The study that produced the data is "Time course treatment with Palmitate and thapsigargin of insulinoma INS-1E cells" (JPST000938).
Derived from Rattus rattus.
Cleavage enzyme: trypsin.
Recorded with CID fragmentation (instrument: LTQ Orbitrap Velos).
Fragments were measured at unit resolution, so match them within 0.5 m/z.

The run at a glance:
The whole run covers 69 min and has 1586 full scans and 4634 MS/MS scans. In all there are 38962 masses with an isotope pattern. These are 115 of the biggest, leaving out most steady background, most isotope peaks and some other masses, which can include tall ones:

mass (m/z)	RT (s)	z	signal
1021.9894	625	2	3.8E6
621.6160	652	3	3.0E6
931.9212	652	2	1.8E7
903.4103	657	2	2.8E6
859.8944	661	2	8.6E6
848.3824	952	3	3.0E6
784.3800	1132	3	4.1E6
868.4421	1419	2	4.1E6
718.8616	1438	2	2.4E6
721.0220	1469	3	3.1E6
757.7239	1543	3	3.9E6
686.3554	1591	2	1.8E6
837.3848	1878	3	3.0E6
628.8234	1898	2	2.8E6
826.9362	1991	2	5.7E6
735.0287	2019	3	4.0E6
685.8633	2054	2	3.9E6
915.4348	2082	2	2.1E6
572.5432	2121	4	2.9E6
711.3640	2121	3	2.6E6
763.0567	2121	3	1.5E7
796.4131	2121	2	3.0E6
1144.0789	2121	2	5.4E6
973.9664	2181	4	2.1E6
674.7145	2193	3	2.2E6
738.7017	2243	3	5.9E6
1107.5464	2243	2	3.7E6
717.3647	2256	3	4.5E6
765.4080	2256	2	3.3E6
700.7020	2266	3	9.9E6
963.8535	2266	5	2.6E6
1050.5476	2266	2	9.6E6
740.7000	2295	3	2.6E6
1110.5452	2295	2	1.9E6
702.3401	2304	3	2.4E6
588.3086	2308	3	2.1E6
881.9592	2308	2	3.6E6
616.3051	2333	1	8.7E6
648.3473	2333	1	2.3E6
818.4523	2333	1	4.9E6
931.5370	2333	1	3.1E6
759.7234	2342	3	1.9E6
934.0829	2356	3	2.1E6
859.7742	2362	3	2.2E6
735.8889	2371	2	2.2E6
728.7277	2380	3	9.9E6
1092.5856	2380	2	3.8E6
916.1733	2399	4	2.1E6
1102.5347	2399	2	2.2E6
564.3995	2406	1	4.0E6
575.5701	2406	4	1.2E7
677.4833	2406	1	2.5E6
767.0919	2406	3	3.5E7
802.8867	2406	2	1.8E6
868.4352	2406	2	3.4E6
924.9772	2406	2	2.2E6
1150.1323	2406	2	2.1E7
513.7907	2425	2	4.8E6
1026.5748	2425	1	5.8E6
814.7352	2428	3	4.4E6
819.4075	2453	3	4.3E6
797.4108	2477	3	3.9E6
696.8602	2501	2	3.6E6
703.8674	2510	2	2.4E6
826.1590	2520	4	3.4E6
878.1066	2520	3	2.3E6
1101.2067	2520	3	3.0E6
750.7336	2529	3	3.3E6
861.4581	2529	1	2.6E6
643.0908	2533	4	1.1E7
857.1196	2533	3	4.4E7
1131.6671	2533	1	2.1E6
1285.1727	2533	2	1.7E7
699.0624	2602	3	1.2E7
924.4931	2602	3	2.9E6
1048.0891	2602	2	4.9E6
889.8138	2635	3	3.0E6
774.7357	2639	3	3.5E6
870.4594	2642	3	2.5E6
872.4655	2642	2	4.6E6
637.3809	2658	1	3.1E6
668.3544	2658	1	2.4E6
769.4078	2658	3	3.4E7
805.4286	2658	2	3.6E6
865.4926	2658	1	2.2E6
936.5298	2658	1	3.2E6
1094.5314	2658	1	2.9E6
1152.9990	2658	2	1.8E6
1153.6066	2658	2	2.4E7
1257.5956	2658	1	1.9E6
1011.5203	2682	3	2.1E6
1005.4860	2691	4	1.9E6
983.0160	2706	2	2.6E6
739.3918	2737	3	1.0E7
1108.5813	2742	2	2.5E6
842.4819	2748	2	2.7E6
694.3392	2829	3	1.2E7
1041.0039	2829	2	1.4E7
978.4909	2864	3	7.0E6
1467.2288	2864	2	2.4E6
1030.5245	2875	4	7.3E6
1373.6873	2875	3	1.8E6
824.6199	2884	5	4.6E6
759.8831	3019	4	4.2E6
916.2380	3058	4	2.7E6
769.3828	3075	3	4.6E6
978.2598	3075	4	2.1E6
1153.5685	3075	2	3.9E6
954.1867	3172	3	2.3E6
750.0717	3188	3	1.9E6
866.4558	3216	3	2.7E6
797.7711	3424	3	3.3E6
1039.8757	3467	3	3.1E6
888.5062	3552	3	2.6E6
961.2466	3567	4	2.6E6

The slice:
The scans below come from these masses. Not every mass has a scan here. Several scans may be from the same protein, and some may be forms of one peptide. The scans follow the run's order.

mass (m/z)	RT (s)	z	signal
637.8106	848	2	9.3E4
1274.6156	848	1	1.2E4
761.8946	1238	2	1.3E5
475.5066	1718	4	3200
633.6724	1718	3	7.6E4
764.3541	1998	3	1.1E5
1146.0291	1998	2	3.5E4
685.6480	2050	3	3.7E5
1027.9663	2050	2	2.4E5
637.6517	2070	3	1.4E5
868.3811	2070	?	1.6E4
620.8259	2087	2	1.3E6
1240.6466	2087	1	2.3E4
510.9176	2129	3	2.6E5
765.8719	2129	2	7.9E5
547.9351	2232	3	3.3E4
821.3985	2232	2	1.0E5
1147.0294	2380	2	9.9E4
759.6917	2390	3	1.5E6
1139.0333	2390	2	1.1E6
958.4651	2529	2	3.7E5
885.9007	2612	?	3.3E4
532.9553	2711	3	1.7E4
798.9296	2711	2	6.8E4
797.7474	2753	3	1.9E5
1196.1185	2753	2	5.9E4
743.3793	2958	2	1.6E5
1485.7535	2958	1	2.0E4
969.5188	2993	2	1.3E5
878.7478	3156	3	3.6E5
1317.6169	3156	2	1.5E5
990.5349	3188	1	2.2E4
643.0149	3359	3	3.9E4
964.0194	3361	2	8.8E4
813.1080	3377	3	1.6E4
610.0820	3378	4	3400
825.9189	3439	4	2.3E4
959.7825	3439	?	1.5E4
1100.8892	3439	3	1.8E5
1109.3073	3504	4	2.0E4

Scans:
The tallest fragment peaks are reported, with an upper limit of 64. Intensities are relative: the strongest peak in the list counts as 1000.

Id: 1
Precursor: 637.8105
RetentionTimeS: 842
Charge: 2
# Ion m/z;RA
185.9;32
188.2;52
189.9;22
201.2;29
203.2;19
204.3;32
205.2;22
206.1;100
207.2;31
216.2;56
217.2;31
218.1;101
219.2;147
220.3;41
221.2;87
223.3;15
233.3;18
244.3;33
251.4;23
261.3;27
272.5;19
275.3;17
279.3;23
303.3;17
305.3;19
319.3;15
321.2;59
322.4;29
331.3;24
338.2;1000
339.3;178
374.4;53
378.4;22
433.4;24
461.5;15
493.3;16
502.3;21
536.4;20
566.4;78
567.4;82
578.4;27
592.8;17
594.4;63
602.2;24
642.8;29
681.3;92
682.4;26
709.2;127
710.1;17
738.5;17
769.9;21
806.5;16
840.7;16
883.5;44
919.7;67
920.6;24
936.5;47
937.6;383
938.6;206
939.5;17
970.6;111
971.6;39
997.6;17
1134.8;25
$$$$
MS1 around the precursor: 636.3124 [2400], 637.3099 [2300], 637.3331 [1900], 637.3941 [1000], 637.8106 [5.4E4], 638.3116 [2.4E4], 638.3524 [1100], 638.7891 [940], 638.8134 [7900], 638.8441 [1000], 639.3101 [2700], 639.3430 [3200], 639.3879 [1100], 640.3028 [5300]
Shortlist: {"(+304.21)-SSDDIDYR": "fairly confident"}
From: Dmx-like 2 (Dmxl2, F1M3W5, Rattus norvegicus)
Fragment ions: y2-NH3 at 321.2; y2 at 338.2; b3 at 594.4; y5 at 681.3; y5 M+1 at 682.4; b4 at 709.2; b4 M+1 at 710.1; y7 at 883.5; b6 at 937.6; b6 M+1 at 938.6

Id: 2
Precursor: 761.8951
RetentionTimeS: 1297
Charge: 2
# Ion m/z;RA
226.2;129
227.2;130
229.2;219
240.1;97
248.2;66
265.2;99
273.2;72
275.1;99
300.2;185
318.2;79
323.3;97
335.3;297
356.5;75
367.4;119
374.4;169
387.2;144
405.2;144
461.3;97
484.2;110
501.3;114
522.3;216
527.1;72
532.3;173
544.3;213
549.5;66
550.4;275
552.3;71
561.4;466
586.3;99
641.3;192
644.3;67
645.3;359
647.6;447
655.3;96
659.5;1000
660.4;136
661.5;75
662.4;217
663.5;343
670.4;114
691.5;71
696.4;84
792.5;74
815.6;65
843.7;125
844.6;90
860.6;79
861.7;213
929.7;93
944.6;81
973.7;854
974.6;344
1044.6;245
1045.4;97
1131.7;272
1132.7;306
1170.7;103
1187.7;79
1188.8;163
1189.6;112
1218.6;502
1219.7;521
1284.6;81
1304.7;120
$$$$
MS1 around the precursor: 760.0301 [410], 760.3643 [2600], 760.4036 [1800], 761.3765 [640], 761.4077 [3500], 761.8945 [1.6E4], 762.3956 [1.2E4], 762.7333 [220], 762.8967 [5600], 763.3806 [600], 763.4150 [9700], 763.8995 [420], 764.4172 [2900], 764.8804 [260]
Shortlist: {"(+304.21)-SSAPTITPEC(+57.02)R": "confident"}
From: Secretogranin-1 (Chgb, O35314, Rattus norvegicus)
Fragment ions: y2-NH3 at 318.2; y2 at 335.3; b3 at 550.4; y4 at 561.4; y5-H2O at 644.3; b4 at 647.6; y5 at 662.4; b6-H2O at 843.7; b6 at 861.7; b7-H2O at 944.6; y8 at 973.7; y8 M+1 at 974.6; y9 at 1044.6; y10 at 1131.7; b9 at 1188.8

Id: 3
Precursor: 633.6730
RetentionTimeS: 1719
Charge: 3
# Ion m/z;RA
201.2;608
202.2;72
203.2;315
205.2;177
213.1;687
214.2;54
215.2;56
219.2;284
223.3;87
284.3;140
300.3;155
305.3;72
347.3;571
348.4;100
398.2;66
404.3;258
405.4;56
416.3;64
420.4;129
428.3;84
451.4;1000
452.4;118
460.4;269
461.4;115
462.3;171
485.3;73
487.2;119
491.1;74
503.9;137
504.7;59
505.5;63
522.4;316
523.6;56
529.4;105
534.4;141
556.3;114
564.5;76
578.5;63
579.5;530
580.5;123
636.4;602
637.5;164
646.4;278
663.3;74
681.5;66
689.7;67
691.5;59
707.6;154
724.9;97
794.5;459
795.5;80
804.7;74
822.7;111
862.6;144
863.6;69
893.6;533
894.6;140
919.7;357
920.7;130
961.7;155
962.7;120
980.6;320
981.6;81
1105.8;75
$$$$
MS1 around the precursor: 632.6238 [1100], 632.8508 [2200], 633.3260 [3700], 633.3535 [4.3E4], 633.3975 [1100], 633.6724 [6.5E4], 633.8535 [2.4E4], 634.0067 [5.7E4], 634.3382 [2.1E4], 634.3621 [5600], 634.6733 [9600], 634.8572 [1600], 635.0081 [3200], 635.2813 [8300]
Shortlist: {"(+304.21)-N(+0.98)C(+57.02)TIVSPDAGGAK(+304.21)": "confident"}
From: Ribose-phosphate pyrophosphokinase 1 (Prps1, P60892, Rattus norvegicus)
Fragment ions: b1 at 420.4; y1 at 451.4; y1 M+1 at 452.4; y7(2+) at 460.4; b6(2+) at 491.1; y8(2+) at 503.9; y2-NH3 at 505.5; y2 at 522.4; y2 M+1 at 523.6; y3 at 579.5; y3 M+1 at 580.5; y4 at 636.4; y4 M+1 at 637.5; b3-H2O at 663.3; b3 at 681.5; y5 at 707.6; b12(2+) at 724.9; b4 at 794.5; b4 M+1 at 795.5; y6 at 822.7; b5 at 893.6; b5 M+1 at 894.6; y7 at 919.7; y7 M+1 at 920.7; b6 at 980.6; b6 M+1 at 981.6; y9 at 1105.8

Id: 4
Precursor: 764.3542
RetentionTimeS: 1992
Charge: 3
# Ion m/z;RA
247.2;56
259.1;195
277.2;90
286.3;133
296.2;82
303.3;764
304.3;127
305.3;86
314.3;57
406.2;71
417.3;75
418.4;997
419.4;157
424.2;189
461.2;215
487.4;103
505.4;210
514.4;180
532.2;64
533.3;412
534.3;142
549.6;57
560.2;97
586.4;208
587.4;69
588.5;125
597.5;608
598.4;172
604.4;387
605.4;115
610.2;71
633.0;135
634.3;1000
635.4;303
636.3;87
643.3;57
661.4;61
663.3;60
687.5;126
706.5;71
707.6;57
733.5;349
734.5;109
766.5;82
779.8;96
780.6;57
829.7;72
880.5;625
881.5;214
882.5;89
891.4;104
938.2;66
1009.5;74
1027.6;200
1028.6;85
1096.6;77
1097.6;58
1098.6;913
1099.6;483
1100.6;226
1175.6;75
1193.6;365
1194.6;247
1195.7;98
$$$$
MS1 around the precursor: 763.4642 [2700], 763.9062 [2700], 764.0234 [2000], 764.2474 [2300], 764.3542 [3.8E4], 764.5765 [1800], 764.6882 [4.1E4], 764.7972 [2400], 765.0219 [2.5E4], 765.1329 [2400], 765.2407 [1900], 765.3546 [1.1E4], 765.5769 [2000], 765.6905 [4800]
Shortlist: {"(+304.21)-LSVM(+31.99)EMAPSEM(+15.99)VTDDQR": "tentative", "(+304.21)-LSVMEM(+31.99)APSEM(+15.99)VTDDQR": "doubtful"}
The site of the modification is ambiguous.
From: protein-serine/threonine phosphatase (Ssh2, A0ABK0L091, Rattus norvegicus)
Fragment ions, taking the likeliest candidate: y2-NH3 at 286.3; y2 at 303.3; b1 or y3 at 418.4; b2-H2O at 487.4; b2 or y8(2+) at 505.4; y4 at 533.3; y4 M+1 at 534.3; b3-H2O at 586.4; b3-H2O M+1 at 587.4; y10-H2O(2+) at 588.5; y10(2+) at 597.5; b3 at 604.4; b3 M+1 at 605.4; y11(2+) or b9-H2O(2+) at 633.0; y5 at 634.3; y5 M+1 at 635.4; b10(2+) at 706.5; y6 at 733.5; y6 M+1 at 734.5; b11(2+) at 779.8; b12(2+) at 829.7; y7 at 880.5; y7 M+1 at 881.5; b6 at 1027.6; b6 M+1 at 1028.6; y9 at 1096.6; y9 M+1 at 1097.6; b7 at 1098.6; b7 M+1 at 1099.6; y10-H2O at 1175.6; y10 at 1193.6; y10 M+1 at 1194.6

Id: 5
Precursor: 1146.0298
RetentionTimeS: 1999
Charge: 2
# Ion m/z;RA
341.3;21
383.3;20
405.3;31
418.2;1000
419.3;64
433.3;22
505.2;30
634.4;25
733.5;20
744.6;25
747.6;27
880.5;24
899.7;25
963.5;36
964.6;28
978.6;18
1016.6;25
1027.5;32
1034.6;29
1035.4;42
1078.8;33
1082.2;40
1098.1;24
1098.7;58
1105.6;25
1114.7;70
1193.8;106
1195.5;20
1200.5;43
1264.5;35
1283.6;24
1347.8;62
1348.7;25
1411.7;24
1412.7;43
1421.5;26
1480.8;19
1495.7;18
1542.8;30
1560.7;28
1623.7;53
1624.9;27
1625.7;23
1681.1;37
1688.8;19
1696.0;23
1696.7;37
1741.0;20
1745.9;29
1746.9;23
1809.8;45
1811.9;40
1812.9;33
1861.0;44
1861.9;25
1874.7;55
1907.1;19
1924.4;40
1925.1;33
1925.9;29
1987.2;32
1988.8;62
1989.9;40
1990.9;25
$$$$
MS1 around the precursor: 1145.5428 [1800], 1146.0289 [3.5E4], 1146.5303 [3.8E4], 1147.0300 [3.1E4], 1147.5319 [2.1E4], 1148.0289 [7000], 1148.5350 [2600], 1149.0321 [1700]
Shortlist: {"(+304.21)-LSVMEM(+31.99)APSEM(+15.99)VTDDQR": "tentative", "(+304.21)-LSVM(+31.99)EMAPSEM(+15.99)VTDDQR": "tentative"}
The site of the modification is ambiguous.
From: protein-serine/threonine phosphatase (Ssh2, A0ABK0L091, Rattus norvegicus)
Fragment ions, taking the likeliest candidate: y3 at 418.2; y3 M+1 at 419.3; y5 at 634.4; y7 at 880.5; b6 at 1027.5; b8 at 1195.5; y11 at 1264.5; b10 at 1411.7; b13-H2O at 1741.0; b15 at 1988.8; b15 M+1 at 1989.9

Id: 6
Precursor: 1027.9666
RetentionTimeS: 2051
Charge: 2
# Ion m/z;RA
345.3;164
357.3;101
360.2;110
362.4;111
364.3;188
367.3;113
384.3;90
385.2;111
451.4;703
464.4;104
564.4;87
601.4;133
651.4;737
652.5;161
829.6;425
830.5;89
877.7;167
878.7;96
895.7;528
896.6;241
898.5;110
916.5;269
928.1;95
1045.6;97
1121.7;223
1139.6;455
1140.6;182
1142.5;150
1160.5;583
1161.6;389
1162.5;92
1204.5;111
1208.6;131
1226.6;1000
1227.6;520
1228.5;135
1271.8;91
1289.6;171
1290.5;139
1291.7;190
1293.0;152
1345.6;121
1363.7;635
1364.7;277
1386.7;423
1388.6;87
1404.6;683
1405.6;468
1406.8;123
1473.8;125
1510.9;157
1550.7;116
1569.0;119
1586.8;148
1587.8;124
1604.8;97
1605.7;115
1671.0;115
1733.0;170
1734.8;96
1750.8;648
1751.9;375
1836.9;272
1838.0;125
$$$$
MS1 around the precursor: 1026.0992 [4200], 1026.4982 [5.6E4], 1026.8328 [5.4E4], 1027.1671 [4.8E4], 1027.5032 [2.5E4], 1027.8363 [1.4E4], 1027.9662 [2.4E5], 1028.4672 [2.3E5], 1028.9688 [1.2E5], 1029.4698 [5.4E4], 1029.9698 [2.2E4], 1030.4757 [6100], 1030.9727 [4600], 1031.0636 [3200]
Shortlist: {"(+42.01)-ASPSC(+57.02)FHSEDEDSLK(+304.21)": "confident"}
From: cAMP-dependent protein kinase type I-beta regulatory subunit (Prkar1b, P81377, Rattus norvegicus)
Fragment ions: a4 at 357.3; b4-H2O at 367.3; b4 at 385.2; y1 at 451.4; y2 at 564.4; y3 at 651.4; y3 M+1 at 652.5; b7 at 829.6; b7 M+1 at 830.5; y5-H2O at 877.7; y5-H2O M+1 at 878.7; y5 at 895.7; y5 M+1 at 896.6; b8 at 916.5; y13(2+) at 928.1; y7-H2O at 1121.7; y7 at 1139.6; y7 M+1 at 1140.6; b10-H2O at 1142.5; b10 at 1160.5; b10 M+1 at 1161.6; y8 at 1226.6; y8 M+1 at 1227.6; b11 at 1289.6; b11 M+1 at 1290.5; y9 at 1363.7; y9 M+1 at 1364.7; b12-H2O at 1386.7; b12 at 1404.6; b12 M+1 at 1405.6; y10 at 1510.9; b14 at 1604.8; b14 M+1 at 1605.7; y13-H2O at 1836.9; y13-H2O M+1 at 1838.0

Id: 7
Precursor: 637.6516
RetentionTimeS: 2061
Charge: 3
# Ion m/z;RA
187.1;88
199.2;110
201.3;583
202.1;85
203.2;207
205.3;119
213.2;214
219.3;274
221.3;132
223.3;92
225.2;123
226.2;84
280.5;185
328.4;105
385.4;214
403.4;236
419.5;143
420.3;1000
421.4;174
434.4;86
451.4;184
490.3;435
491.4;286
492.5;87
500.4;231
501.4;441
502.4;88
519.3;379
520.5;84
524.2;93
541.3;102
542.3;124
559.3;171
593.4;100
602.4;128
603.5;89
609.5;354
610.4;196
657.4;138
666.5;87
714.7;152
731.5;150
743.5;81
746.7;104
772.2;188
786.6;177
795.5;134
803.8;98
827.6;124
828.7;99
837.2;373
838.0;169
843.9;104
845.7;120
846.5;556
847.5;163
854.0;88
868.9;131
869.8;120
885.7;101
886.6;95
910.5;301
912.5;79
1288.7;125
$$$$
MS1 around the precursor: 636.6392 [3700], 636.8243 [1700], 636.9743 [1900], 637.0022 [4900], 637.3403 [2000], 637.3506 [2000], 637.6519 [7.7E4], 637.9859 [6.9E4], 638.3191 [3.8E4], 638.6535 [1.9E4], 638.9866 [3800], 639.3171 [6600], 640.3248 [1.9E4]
Shortlist: {"(+304.21)-DVM(+15.99)EDVVEDRLDR": "confident"}
From: Syntaxin-binding protein 2 (Stxbp2, Q62753, Rattus norvegicus)
Fragment ions: y4(2+) at 280.5; y3-H2O at 385.4; y3 at 403.4; b1 at 420.3; b1 M+1 at 421.4; y8(2+) at 501.4; b2 at 519.3; b2 M+1 at 520.5; y4-H2O at 541.3; y4-NH3 at 542.3; y4 at 559.3; y5-NH3 at 657.4; b3 at 666.5; y12(2+) at 746.7; b4 at 795.5; b12(2+) at 868.9; b5 at 910.5

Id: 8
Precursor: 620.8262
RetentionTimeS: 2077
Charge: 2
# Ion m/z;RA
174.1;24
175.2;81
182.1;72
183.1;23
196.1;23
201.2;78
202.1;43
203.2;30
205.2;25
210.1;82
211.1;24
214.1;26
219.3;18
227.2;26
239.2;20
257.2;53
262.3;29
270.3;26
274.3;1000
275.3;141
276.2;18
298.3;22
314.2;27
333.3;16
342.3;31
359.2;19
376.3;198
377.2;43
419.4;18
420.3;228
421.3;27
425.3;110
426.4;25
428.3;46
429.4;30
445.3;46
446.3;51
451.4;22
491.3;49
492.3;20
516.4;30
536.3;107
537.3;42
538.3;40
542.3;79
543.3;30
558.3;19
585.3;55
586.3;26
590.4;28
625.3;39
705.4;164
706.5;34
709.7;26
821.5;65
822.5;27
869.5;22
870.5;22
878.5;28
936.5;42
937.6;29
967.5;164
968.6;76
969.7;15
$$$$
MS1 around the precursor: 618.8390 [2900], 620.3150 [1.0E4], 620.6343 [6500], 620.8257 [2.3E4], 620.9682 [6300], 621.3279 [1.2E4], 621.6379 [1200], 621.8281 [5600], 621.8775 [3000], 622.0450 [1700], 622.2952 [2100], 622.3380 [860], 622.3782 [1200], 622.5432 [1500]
Shortlist: {"(+304.21)-DAVDFDVR": "confident"}
From: Brefeldin A-inhibited guanine nucleotide-exchange protein 1 (Arfgef1, D4A631, Rattus norvegicus)
Fragment ions: y1 at 175.2; y2-NH3 at 257.2; y2 at 274.3; b1 at 420.3; b1 M+1 at 421.3; b2 at 491.3; b2 M+1 at 492.3; y4 at 536.3; y4 M+1 at 537.3; b3 at 590.4; b4 at 705.4; b4 M+1 at 706.5; y7 at 821.5; y7 M+1 at 822.5; b6 at 967.5; b6 M+1 at 968.6

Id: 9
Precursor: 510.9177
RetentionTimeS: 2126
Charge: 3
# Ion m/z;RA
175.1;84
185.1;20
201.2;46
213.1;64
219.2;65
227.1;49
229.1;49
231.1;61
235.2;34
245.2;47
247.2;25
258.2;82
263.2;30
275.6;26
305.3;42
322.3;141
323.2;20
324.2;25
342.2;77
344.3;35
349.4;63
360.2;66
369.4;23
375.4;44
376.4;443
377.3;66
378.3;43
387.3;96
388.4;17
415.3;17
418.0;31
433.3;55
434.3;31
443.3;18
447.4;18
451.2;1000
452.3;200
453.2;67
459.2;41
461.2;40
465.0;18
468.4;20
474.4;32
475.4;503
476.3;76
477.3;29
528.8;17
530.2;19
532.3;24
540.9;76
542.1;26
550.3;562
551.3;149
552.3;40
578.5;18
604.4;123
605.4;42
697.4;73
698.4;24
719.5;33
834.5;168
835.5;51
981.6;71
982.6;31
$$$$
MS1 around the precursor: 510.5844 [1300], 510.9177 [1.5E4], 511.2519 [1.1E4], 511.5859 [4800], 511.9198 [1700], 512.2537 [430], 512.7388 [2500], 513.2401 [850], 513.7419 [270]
Shortlist: {"(+304.21)-AVEDDFVEM(+15.99)R": "confident"}
From: Mini-chromosome maintenance complex-binding protein (Mcmbp, B1H268, Rattus norvegicus)
Fragment ions: y1 at 175.1; y4(2+) at 275.6; y2 at 322.3; y5(2+) at 349.4; b1 at 376.4; b1 M+1 at 377.3; y3-H2O at 433.3; y3 at 451.2; y3 M+1 at 452.3; b2 at 475.4; b2 M+1 at 476.3; b7(2+) at 540.9; y4 at 550.3; y4 M+1 at 551.3; b3 at 604.4; y5 at 697.4; y5 M+1 at 698.4; b4 at 719.5; b5 at 834.5; b5 M+1 at 835.5; b6 at 981.6; b6 M+1 at 982.6

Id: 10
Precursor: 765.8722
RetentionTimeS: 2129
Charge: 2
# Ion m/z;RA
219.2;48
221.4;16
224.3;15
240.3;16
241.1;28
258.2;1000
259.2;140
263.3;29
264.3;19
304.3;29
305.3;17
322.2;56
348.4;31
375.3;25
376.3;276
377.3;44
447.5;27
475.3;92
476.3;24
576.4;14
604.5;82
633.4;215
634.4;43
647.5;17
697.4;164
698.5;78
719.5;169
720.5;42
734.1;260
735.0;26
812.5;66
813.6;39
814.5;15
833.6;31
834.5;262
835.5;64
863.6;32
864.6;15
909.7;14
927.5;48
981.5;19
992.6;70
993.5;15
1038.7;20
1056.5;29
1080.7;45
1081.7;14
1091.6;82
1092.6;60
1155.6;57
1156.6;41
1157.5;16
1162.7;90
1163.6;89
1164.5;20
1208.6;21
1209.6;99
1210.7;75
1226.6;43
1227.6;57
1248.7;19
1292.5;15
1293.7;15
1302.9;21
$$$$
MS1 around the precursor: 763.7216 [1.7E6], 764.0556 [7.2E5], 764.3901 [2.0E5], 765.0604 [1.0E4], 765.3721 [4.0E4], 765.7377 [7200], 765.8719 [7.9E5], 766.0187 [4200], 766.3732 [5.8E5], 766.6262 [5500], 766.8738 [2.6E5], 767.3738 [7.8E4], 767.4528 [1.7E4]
Same neutral mass as scan 9, in a different charge state and at about the same time. Recurring here: scan 9's b1, b2, b3, b4, b5, b6, y2 and y5.
Shortlist: {"(+304.21)-AVEDDFVEM(+15.99)R": "confident"}
From: Mini-chromosome maintenance complex-binding protein (Mcmbp, B1H268, Rattus norvegicus)
Fragment ions: y2 at 322.2; a1 at 348.4; b1 at 376.3; b1 M+1 at 377.3; a2 at 447.5; b2 at 475.3; b2 M+1 at 476.3; b3 at 604.5; y5 at 697.4; y5 M+1 at 698.5; b4 at 719.5; b4 M+1 at 720.5; y6 at 812.5; y6 M+1 at 813.6; b5 at 834.5; b5 M+1 at 835.5; y7 at 927.5; b6 at 981.5; y8 at 1056.5; b7 at 1080.7; b7 M+1 at 1081.7; y9 at 1155.6; y9 M+1 at 1156.6; b8 at 1209.6; b8 M+1 at 1210.7

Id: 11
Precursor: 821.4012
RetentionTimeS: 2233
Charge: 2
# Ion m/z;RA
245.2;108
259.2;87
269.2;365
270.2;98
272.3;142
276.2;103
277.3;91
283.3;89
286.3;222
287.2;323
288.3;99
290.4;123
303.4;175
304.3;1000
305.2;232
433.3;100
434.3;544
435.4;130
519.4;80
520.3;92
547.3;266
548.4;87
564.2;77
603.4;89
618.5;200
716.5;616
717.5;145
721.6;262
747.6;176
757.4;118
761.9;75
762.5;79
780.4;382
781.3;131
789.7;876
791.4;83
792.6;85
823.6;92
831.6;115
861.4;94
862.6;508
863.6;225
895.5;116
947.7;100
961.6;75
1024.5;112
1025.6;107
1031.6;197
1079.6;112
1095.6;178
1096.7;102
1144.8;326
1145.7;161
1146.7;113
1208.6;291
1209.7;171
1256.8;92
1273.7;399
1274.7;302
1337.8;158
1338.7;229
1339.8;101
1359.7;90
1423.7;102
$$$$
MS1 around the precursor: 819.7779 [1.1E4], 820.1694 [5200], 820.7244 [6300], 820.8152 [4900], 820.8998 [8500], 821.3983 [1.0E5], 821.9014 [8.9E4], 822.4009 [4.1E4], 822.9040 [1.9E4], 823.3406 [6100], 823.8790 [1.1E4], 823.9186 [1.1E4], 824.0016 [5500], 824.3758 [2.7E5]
Shortlist: {"(+304.21)-ELAEDIM(+15.99)SEER": "confident"}
From: Tetratricopeptide repeat protein 19, mitochondrial (Ttc19, D4A6D7, Rattus norvegicus)
Fragment ions: y2-H2O at 286.3; y2 at 304.3; y3 at 433.3; b1 at 434.3; b1 M+1 at 435.4; a2 at 519.4; y4 at 520.3; b2 at 547.3; b3 at 618.5; b4 at 747.6; y6-H2O at 762.5; y6 at 780.4; y6 M+1 at 781.3; b5 at 862.6; b5 M+1 at 863.6; y7 at 895.5; y8 at 1024.5; y9 at 1095.6; y9 M+1 at 1096.7; y10 at 1208.6; b9 at 1338.7; b9 M+1 at 1339.8

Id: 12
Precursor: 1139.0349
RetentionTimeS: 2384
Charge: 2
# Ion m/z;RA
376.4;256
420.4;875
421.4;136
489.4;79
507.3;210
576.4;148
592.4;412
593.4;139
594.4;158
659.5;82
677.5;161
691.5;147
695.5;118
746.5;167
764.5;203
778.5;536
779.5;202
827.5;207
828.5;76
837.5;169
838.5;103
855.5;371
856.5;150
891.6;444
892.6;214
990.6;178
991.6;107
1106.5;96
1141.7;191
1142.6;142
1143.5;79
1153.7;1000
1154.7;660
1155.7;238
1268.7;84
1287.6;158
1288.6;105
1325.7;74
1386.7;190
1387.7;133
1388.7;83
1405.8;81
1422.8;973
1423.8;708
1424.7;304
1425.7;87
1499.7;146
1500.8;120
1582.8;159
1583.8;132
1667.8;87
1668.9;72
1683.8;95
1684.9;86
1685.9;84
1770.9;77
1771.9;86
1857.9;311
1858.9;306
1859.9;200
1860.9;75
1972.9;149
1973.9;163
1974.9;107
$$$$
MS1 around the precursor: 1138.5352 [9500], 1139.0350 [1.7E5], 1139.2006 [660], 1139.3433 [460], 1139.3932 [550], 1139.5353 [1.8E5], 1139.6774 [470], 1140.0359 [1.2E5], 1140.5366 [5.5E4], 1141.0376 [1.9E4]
Shortlist: {"(+304.21)-DSSTC(+57.02)PGDYVLSVSENSR": "confident"}
From: Crk-like protein (Crkl, Q5U2U2, Rattus norvegicus)
Fragment ions: y3 at 376.4; b1 at 420.4; b1 M+1 at 421.4; b2-H2O at 489.4; b2 at 507.3; b3-H2O at 576.4; y5 at 592.4; y5 M+1 at 593.4; b3 at 594.4; b4-H2O at 677.5; y6 at 691.5; b4 at 695.5; y7 at 778.5; y7 M+1 at 779.5; a5 at 827.5; b5-H2O at 837.5; b5-H2O M+1 at 838.5; b5 at 855.5; b5 M+1 at 856.5; y8 at 891.6; y8 M+1 at 892.6; y9 at 990.6; b8-H2O at 1106.5; y10 at 1153.7; y10 M+1 at 1154.7; y11 at 1268.7; b9 at 1287.6; b9 M+1 at 1288.6; y12 at 1325.7; b10 at 1386.7; b10 M+1 at 1387.7; y13-NH3 at 1405.8; y13 at 1422.8; y13 M+1 at 1423.8; b11 at 1499.7; b11 M+1 at 1500.8; y14 at 1582.8; y14 M+1 at 1583.8; b13-H2O at 1667.8; y15 at 1683.8; y15 M+1 at 1684.9; y16 at 1770.9; y16 M+1 at 1771.9; y17 at 1857.9; y17 M+1 at 1858.9

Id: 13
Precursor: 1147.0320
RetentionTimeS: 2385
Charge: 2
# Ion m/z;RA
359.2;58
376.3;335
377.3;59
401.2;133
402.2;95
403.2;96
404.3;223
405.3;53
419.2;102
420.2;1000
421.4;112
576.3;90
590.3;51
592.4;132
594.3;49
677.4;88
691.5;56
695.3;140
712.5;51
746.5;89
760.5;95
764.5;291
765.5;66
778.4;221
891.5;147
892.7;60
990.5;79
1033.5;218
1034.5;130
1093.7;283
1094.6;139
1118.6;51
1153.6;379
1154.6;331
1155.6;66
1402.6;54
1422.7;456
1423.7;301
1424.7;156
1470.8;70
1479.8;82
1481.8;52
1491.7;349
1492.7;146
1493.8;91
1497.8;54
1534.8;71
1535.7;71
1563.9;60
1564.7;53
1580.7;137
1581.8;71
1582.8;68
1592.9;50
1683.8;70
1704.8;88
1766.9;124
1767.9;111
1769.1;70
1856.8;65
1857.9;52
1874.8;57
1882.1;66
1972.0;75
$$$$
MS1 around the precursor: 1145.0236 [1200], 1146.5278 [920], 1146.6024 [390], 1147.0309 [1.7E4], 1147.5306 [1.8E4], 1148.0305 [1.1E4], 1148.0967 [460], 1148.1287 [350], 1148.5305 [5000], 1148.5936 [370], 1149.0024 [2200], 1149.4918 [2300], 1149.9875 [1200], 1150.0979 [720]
Relative to scan 12, this peptide measures about 15.99 Da heavier. Recurring here: that scan's b4, y3, y5, y6, y7, y8, y9 and y10. Shifted by that mass: scan 12's b10 to 1402.6.
Shortlist: {"(+304.21)-DSSTC(+57.02)P(+15.99)GDYVLSVSENSR": "leaning"}
From: Crk-like protein (Crkl, Q5U2U2, Rattus norvegicus), if the peptide is right
Fragment ions: y3-NH3 at 359.2; y3 at 376.3; y3 M+1 at 377.3; b1 at 420.2; b1 M+1 at 421.4; b3-H2O at 576.3; y5 at 592.4; b3 at 594.3; b4-H2O at 677.4; y6 at 691.5; b4 at 695.3; y7 at 778.4; y8 at 891.5; y8 M+1 at 892.7; y9 at 990.5; y10 at 1153.6; y10 M+1 at 1154.6; b10 at 1402.6; b11-H2O at 1497.8; y14-H2O at 1580.7; b13-H2O at 1683.8; y17-NH3 at 1856.8; y17-NH3 M+1 at 1857.9

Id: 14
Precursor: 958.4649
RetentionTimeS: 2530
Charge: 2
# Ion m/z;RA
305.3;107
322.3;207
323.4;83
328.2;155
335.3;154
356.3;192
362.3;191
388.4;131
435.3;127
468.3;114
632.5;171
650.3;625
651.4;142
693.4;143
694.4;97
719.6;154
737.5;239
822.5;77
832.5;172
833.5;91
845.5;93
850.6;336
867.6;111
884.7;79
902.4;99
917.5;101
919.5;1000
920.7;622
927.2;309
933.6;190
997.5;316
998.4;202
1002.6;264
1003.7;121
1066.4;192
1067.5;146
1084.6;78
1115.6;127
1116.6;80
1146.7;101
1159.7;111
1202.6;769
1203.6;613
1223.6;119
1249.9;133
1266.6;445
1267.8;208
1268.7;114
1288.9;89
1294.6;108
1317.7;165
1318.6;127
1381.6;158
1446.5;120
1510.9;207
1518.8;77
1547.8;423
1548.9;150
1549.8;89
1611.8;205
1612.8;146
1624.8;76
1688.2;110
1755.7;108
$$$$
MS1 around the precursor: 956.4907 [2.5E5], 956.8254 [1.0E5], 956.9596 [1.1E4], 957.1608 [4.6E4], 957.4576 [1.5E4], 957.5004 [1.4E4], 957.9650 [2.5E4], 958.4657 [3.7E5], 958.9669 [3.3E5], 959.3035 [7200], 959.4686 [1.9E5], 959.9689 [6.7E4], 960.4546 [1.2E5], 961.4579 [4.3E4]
Shortlist: {"(+304.21)-TEDSLM(+15.99)PEEEFLR": "confident"}
From: Splicing factor 3A subunit 1 (Sf3a1, D3ZQM0, Rattus norvegicus)
Fragment ions: y3 at 435.3; b3-H2O at 632.5; b3 at 650.3; b3 M+1 at 651.4; y5 at 693.4; b4-H2O at 719.6; b4 at 737.5; b5-H2O at 832.5; b5-H2O M+1 at 833.5; b5 at 850.6; y7-NH3 at 902.4; y7 at 919.5; y7 M+1 at 920.7; b6 at 997.5; b6 M+1 at 998.4; y8 at 1066.4; y8 M+1 at 1067.5; b8 at 1223.6; y10 at 1266.6; y11 at 1381.6; y12 at 1510.9

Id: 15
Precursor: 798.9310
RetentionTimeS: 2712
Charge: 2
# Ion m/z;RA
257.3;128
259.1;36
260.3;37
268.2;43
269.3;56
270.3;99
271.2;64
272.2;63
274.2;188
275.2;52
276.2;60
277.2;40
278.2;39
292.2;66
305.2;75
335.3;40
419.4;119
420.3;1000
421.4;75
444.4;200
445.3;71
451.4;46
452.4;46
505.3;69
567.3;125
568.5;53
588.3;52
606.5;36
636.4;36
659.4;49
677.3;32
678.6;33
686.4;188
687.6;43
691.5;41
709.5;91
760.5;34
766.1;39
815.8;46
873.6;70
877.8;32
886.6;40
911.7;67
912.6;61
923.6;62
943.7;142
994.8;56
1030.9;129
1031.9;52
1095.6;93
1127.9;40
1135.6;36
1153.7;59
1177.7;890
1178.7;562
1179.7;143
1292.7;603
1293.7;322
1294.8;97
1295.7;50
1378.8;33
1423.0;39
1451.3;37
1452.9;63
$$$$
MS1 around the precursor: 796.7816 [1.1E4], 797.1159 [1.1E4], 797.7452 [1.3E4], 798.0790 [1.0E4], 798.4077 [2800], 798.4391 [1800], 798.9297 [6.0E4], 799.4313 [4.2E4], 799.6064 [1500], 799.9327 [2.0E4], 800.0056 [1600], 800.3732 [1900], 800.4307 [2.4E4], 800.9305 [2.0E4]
Shortlist: {"(+304.21)-N(+0.98)FSGAELEGLVR": "confident"}
From: Vesicle-fusing ATPase (Nsf, Q9QUL6, Rattus norvegicus)
Fragment ions: y2-NH3 at 257.3; y2 at 274.2; b1 at 420.3; b1 M+1 at 421.4; y4 at 444.4; y4 M+1 at 445.3; b2 at 567.3; b2 M+1 at 568.5; b3-H2O at 636.4; y6 at 686.4; y8 at 886.6; b6 at 911.7; y9 at 943.7; y10 at 1030.9; y10 M+1 at 1031.9; b8-H2O at 1135.6; b8 at 1153.7; y11 at 1177.7; y11 M+1 at 1178.7; b11 at 1423.0

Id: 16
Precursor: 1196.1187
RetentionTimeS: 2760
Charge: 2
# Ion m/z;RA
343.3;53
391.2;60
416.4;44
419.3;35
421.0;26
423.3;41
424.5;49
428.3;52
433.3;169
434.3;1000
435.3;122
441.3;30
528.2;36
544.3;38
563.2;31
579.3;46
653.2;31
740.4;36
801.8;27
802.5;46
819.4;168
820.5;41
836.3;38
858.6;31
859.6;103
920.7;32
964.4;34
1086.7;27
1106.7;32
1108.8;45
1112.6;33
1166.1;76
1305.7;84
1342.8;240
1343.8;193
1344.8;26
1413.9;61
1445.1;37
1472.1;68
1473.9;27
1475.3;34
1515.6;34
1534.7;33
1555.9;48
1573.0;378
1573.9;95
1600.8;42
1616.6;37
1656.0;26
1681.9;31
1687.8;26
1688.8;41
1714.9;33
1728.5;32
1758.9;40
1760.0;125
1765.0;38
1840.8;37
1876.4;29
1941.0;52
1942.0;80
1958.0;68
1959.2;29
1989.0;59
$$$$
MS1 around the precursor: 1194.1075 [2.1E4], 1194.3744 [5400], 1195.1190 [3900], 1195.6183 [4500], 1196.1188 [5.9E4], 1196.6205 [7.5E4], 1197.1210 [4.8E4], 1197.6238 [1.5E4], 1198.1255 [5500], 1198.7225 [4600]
Shortlist: {"(+304.21)-EQAADTEGAQEVTQLLVER": "confident"}
From: AP-3 complex subunit delta-1 (Ap3d1, F7F0K5, Rattus norvegicus)
Fragment ions: b1 at 434.3; b1 M+1 at 435.3; b2-H2O at 544.3; y6-NH3 at 740.4; b5-NH3 at 802.5; b5 at 819.4; b5 M+1 at 820.5; y7 at 858.6; b6 at 920.7; y9 at 1086.7; b8 at 1106.7; b10 at 1305.7; y12 at 1342.8; y12 M+1 at 1343.8; y14-NH3 at 1555.9; y14 at 1573.0; y14 M+1 at 1573.9; y15 at 1687.8; y16 at 1758.9; y18-NH3 at 1941.0; y18 at 1958.0; y18 M+1 at 1959.2; b16 at 1989.0

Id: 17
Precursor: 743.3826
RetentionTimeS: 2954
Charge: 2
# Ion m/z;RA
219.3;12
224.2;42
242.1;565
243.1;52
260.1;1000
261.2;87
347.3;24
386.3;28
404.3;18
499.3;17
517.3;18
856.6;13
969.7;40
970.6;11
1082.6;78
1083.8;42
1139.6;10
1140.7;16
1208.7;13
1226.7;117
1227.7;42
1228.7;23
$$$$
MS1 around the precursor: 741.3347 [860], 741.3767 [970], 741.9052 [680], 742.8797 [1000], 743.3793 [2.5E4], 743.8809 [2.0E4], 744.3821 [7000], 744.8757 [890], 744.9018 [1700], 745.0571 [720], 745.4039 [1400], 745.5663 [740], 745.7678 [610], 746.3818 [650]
Shortlist: {"(+304.21)-GEW(+31.99)FLLGSPGS": "fairly confident"}
From: MMS19 nucleotide excision repair protein (Mms19, M0R6T4, Rattus norvegicus)
Fragment ions: y3-H2O at 242.1; y3 at 260.1; y4 at 347.3; y5-H2O at 386.3; y6-H2O at 499.3; y6 at 517.3; b5 at 969.7; b5 M+1 at 970.6; b6 at 1082.6; b6 M+1 at 1083.8; b7 at 1139.6; b8-H2O at 1208.7; b8 at 1226.7; b8 M+1 at 1227.7

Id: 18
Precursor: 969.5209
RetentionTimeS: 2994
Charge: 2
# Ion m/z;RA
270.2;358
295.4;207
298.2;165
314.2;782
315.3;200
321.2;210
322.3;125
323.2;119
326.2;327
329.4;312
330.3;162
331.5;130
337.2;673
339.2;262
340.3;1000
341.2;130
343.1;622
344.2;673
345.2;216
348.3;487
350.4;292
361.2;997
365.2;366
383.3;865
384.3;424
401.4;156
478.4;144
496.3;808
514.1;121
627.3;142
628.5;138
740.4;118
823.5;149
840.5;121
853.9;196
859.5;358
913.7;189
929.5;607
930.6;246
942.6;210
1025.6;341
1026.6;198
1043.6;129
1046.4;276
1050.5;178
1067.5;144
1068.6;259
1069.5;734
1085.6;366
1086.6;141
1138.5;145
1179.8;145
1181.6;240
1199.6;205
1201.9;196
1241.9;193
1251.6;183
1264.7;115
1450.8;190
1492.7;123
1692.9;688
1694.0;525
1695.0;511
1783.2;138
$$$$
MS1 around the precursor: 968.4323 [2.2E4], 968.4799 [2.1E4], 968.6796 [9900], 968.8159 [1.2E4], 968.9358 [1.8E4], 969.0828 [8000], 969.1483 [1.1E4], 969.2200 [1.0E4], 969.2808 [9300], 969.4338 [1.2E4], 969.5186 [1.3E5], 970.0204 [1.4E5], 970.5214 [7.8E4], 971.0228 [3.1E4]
Shortlist: {"(+42.01)-AEASLLLLPEAAAERDAR": "confident"}
From: Conserved oligomeric Golgi complex subunit 3 (Cog3, A0ABK0LEZ8, Rattus norvegicus)
Fragment ions: b3 at 314.2; y3-NH3 at 344.2; y3 at 361.2; b4 at 401.4; b5-H2O at 496.3; b6 at 627.3; b7 at 740.4; y8 at 859.5; y10-H2O at 1067.5; y10-NH3 at 1068.6; y10 at 1085.6; y10 M+1 at 1086.6; y11-NH3 at 1181.6; b16 at 1692.9; b16 M+1 at 1694.0

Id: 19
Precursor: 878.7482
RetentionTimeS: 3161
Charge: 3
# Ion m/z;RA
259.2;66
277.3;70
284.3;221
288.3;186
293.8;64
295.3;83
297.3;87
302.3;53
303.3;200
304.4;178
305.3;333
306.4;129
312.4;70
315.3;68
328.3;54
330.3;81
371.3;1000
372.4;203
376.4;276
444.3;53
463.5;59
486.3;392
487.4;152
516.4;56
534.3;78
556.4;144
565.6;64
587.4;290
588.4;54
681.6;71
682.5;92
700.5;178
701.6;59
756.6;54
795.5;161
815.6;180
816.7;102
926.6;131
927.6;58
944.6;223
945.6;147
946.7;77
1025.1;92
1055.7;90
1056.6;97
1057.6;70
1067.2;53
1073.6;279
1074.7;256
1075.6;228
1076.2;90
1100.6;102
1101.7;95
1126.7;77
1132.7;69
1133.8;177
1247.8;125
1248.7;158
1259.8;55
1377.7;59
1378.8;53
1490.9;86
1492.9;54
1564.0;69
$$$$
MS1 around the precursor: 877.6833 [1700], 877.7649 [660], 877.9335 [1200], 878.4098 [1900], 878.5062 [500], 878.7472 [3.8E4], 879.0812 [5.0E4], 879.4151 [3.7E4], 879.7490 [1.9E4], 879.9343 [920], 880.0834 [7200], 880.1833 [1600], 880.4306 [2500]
Shortlist: {"(+304.21)-ASAFNSW(+31.99)FENAEEDLTDPVR": "fairly confident"}
From: Spectrin alpha chain, non-erythrocytic 1 (Sptan1, P16086, Rattus norvegicus)
Fragment ions: y3 at 371.3; y3 M+1 at 372.4; b1 at 376.4; y4 at 486.3; y4 M+1 at 487.4; b3-H2O at 516.4; b3 at 534.3; y5 at 587.4; y5 M+1 at 588.4; b4 at 681.6; y6-H2O at 682.5; y6 at 700.5; y6 M+1 at 701.6; b5 at 795.5; y7 at 815.6; y7 M+1 at 816.7; y8-H2O at 926.6; y8 at 944.6; y8 M+1 at 945.6; y9-NH3 at 1056.6; y9-NH3 M+1 at 1057.6; y9 at 1073.6; b7 at 1100.6; y10-H2O at 1126.7; b17(2+) at 1132.7; b8 at 1247.8

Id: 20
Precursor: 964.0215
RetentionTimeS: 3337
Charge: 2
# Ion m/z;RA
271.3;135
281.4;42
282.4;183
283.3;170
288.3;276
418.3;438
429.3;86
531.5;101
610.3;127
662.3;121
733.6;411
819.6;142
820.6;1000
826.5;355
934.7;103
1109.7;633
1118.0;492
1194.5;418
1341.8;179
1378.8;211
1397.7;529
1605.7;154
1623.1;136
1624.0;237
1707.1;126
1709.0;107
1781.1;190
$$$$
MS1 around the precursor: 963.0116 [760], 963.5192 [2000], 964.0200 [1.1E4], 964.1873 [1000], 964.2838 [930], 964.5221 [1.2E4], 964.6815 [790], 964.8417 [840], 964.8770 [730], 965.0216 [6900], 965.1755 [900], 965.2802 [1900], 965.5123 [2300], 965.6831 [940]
Shortlist: {"(+304.21)-LLSDFLDSEVSELR": "fairly confident"}
From: Non-SMC condensin I complex, subunit G (Ncapg, D3ZD72, Rattus norvegicus)
Fragment ions: y2-NH3 at 271.3; y2 at 288.3; b1 at 418.3; b2 at 531.5; b4 at 733.6; y7 at 819.6; y8 at 934.7; y10 at 1194.5; y12-H2O at 1378.8

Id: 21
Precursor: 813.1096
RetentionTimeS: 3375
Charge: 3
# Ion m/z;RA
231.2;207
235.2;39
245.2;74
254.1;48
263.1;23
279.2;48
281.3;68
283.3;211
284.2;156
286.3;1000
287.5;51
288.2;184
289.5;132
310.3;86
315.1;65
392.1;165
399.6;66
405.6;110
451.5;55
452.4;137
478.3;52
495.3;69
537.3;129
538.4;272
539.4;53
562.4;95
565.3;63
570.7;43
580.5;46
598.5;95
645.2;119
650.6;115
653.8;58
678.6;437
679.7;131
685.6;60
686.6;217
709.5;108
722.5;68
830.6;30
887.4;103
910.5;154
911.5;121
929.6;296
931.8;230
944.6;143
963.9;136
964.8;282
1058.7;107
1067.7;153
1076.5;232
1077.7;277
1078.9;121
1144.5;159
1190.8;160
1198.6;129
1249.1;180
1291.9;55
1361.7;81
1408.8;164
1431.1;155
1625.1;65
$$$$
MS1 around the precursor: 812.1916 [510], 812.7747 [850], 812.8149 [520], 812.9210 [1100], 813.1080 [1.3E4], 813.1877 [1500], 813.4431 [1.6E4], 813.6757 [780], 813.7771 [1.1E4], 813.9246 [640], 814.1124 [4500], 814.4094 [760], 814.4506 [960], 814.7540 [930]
Shortlist: {"(+304.21)-FLILGDIDGLM(+15.99)DEFSK(+304.21)": "confident"}
From: Nuclear pore complex protein Nup107 (Nup107, P52590, Rattus norvegicus)
Fragment ions: b2(2+) at 283.3; y1 at 451.5; b1 at 452.4; a2 at 537.3; y2 at 538.4; y2 M+1 at 539.4; b2 at 565.3; a3 at 650.6; b3 at 678.6; b3 M+1 at 679.7; y3 at 685.6; b5-H2O at 830.6; y5 at 929.6; b6 at 963.9; b7-H2O or y6-H2O at 1058.7; y6 at 1076.5; y9 at 1361.7

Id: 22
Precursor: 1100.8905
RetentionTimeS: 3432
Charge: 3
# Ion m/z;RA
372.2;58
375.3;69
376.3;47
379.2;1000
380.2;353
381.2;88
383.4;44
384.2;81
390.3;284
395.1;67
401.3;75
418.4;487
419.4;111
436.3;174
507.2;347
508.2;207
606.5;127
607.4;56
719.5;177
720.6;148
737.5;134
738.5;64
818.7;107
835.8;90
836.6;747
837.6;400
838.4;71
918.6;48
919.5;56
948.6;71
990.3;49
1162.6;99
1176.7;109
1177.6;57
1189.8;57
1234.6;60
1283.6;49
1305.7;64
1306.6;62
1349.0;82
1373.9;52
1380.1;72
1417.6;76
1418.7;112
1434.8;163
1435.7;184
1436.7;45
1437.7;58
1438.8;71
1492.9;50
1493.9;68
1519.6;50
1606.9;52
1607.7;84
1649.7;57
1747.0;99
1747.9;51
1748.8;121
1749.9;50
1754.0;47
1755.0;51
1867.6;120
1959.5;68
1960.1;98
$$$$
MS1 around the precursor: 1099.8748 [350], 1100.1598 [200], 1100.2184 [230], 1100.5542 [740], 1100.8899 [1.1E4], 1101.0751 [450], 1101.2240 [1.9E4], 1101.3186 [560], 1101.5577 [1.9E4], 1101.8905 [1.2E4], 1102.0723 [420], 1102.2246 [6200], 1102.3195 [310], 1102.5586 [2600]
Shortlist: {"(+304.21)-ITAFVPNDGC(+57.02)LNFIEENDEVLVAGFGR": "confident"}
From: Small ribosomal subunit protein uS12 (Rps23, P62268, Rattus norvegicus)
Fragment ions: y3 at 379.2; y3 M+1 at 380.2; a1 at 390.3; b1 at 418.4; b1 M+1 at 419.4; y4 at 436.3; y5 at 507.2; y6 at 606.5; y6 M+1 at 607.4; y7 or b4-H2O at 719.5; b4 at 737.5; b4 M+1 at 738.5; y8 at 818.7; b5 at 836.6; b5 M+1 at 837.6; b8 at 1162.6; y11 at 1176.7; y12 at 1305.7; y12 M+1 at 1306.6; y13 at 1434.8; b11 at 1492.9; b12 at 1606.9; b13 at 1754.0; b13 M+1 at 1755.0

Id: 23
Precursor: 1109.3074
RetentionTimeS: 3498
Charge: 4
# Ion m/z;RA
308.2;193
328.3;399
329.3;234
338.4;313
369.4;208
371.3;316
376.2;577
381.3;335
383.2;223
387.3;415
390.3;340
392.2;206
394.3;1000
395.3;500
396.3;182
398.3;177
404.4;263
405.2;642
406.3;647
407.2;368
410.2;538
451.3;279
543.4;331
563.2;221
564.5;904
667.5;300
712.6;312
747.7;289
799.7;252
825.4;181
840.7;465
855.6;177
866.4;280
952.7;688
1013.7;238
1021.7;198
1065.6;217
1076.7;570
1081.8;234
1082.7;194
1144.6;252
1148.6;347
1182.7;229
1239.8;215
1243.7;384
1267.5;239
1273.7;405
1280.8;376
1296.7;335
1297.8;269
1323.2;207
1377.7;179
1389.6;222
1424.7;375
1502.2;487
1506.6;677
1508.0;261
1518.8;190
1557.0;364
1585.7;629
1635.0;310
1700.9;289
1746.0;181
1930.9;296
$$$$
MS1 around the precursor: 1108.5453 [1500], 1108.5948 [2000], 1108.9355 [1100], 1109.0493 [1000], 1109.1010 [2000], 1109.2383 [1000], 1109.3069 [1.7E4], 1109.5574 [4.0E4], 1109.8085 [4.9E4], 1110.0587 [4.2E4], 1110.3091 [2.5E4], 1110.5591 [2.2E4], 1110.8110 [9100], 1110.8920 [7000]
Shortlist: {"(+304.21)-ATPPQIVN(+0.98)GDHYC(+57.02)GDYELFVEAVEQNTLQEFLK(+304.21)": "tentative", "(+304.21)-ATPPQIVNGDHYC(+57.02)GDYELFVEAVEQNTLQEFLK(+304.21) at M+1": "doubtful", "(+304.21)-ATPPQIVNGDHYC(+57.02)GDYELFVEAVEQN(+0.98)TLQEFLK(+304.21)": "doubtful", "(+304.21)-ATPPQIVNGDHYC(+57.02)GDYELFVEAVEQ(+0.98)NTLQEFLK(+304.21)": "doubtful"}
The extra dalton could be deamidation or an isotope peak.
From: SH3 domain-binding glutamic acid-rich-like protein 3 (Sh3bgrl3, B2RZ27, Rattus norvegicus)
Fragment ions, taking the likeliest candidate: b1 at 376.2; y1 at 451.3; y2 at 564.5; y4 at 840.7; y6 at 1081.8; y6 M+1 at 1082.7; y7 at 1182.7; y8 at 1296.7; y8 M+1 at 1297.8; y9 at 1424.7; b15 at 1930.9

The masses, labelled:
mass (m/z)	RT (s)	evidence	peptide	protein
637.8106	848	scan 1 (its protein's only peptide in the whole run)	(+304.21)-SSDDIDYR	Dmxl2 (rests on one peptide)
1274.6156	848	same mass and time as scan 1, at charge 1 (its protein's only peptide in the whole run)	(+304.21)-SSDDIDYR	Dmxl2 (rests on one peptide)
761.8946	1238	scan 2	(+304.21)-SSAPTITPEC(+57.02)R	Chgb
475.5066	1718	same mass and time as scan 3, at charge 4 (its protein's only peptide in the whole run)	(+304.21)-N(+0.98)C(+57.02)TIVSPDAGGAK(+304.21)	Prps1 (rests on one peptide)
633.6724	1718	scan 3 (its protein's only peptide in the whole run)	(+304.21)-N(+0.98)C(+57.02)TIVSPDAGGAK(+304.21)	Prps1 (rests on one peptide)
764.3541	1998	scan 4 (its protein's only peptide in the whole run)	(+304.21)-LSVM(+31.99)EMAPSEM(+15.99)VTDDQR (site uncertain)	Ssh2 (rests on one peptide)
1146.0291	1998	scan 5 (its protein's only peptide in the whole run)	(+304.21)-LSVMEM(+31.99)APSEM(+15.99)VTDDQR (site uncertain)	Ssh2 (rests on one peptide)
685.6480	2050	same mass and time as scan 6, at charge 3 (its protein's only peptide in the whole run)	(+42.01)-ASPSC(+57.02)FHSEDEDSLK(+304.21)	Prkar1b (rests on one peptide)
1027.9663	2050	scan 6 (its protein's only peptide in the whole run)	(+42.01)-ASPSC(+57.02)FHSEDEDSLK(+304.21)	Prkar1b (rests on one peptide)
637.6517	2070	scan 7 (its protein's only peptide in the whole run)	(+304.21)-DVM(+15.99)EDVVEDRLDR	Stxbp2 (rests on one peptide)
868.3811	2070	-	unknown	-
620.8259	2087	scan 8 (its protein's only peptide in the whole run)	(+304.21)-DAVDFDVR	Arfgef1 (rests on one peptide)
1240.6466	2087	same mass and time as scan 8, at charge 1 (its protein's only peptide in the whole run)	(+304.21)-DAVDFDVR	Arfgef1 (rests on one peptide)
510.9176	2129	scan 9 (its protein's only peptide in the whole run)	(+304.21)-AVEDDFVEM(+15.99)R	Mcmbp (rests on one peptide)
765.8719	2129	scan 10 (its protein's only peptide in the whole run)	(+304.21)-AVEDDFVEM(+15.99)R	Mcmbp (rests on one peptide)
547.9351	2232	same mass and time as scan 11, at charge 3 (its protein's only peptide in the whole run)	(+304.21)-ELAEDIM(+15.99)SEER	Ttc19 (rests on one peptide)
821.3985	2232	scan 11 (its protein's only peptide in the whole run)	(+304.21)-ELAEDIM(+15.99)SEER	Ttc19 (rests on one peptide)
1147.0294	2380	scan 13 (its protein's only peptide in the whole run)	(+304.21)-DSSTC(+57.02)P(+15.99)GDYVLSVSENSR (uncertain)	Crkl, if the peptide is right (rests on one peptide)
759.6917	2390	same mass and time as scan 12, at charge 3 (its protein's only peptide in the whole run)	(+304.21)-DSSTC(+57.02)PGDYVLSVSENSR	Crkl (rests on one peptide)
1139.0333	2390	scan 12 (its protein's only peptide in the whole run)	(+304.21)-DSSTC(+57.02)PGDYVLSVSENSR	Crkl (rests on one peptide)
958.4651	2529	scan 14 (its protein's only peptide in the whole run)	(+304.21)-TEDSLM(+15.99)PEEEFLR	Sf3a1 (rests on one peptide)
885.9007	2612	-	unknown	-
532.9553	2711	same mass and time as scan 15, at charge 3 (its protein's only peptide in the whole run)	(+304.21)-N(+0.98)FSGAELEGLVR	Nsf (rests on one peptide)
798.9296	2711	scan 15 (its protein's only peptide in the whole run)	(+304.21)-N(+0.98)FSGAELEGLVR	Nsf (rests on one peptide)
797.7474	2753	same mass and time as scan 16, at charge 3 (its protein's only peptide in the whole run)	(+304.21)-EQAADTEGAQEVTQLLVER	Ap3d1 (rests on one peptide)
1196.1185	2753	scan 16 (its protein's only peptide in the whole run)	(+304.21)-EQAADTEGAQEVTQLLVER	Ap3d1 (rests on one peptide)
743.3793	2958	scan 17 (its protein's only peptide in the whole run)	(+304.21)-GEW(+31.99)FLLGSPGS	Mms19 (rests on one peptide)
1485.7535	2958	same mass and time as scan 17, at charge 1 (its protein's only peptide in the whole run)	(+304.21)-GEW(+31.99)FLLGSPGS	Mms19 (rests on one peptide)
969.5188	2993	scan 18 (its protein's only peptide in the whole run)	(+42.01)-AEASLLLLPEAAAERDAR	Cog3 (rests on one peptide)
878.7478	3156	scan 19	(+304.21)-ASAFNSW(+31.99)FENAEEDLTDPVR	Sptan1
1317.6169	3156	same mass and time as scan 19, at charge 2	(+304.21)-ASAFNSW(+31.99)FENAEEDLTDPVR	Sptan1
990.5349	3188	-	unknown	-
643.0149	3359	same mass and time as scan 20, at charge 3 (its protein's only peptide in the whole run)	(+304.21)-LLSDFLDSEVSELR	Ncapg (rests on one peptide)
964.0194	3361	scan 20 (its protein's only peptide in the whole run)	(+304.21)-LLSDFLDSEVSELR	Ncapg (rests on one peptide)
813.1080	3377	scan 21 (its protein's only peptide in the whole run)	(+304.21)-FLILGDIDGLM(+15.99)DEFSK(+304.21)	Nup107 (rests on one peptide)
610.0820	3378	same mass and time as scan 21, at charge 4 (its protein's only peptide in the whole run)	(+304.21)-FLILGDIDGLM(+15.99)DEFSK(+304.21)	Nup107 (rests on one peptide)
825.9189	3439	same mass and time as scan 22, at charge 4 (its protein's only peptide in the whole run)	(+304.21)-ITAFVPNDGC(+57.02)LNFIEENDEVLVAGFGR	Rps23 (rests on one peptide)
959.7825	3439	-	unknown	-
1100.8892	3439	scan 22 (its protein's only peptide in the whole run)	(+304.21)-ITAFVPNDGC(+57.02)LNFIEENDEVLVAGFGR	Rps23 (rests on one peptide)
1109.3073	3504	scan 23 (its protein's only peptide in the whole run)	(+304.21)-ATPPQIVN(+0.98)GDHYC(+57.02)GDYELFVEAVEQNTLQEFLK(+304.21) (uncertain)	Sh3bgrl3 (rests on one peptide)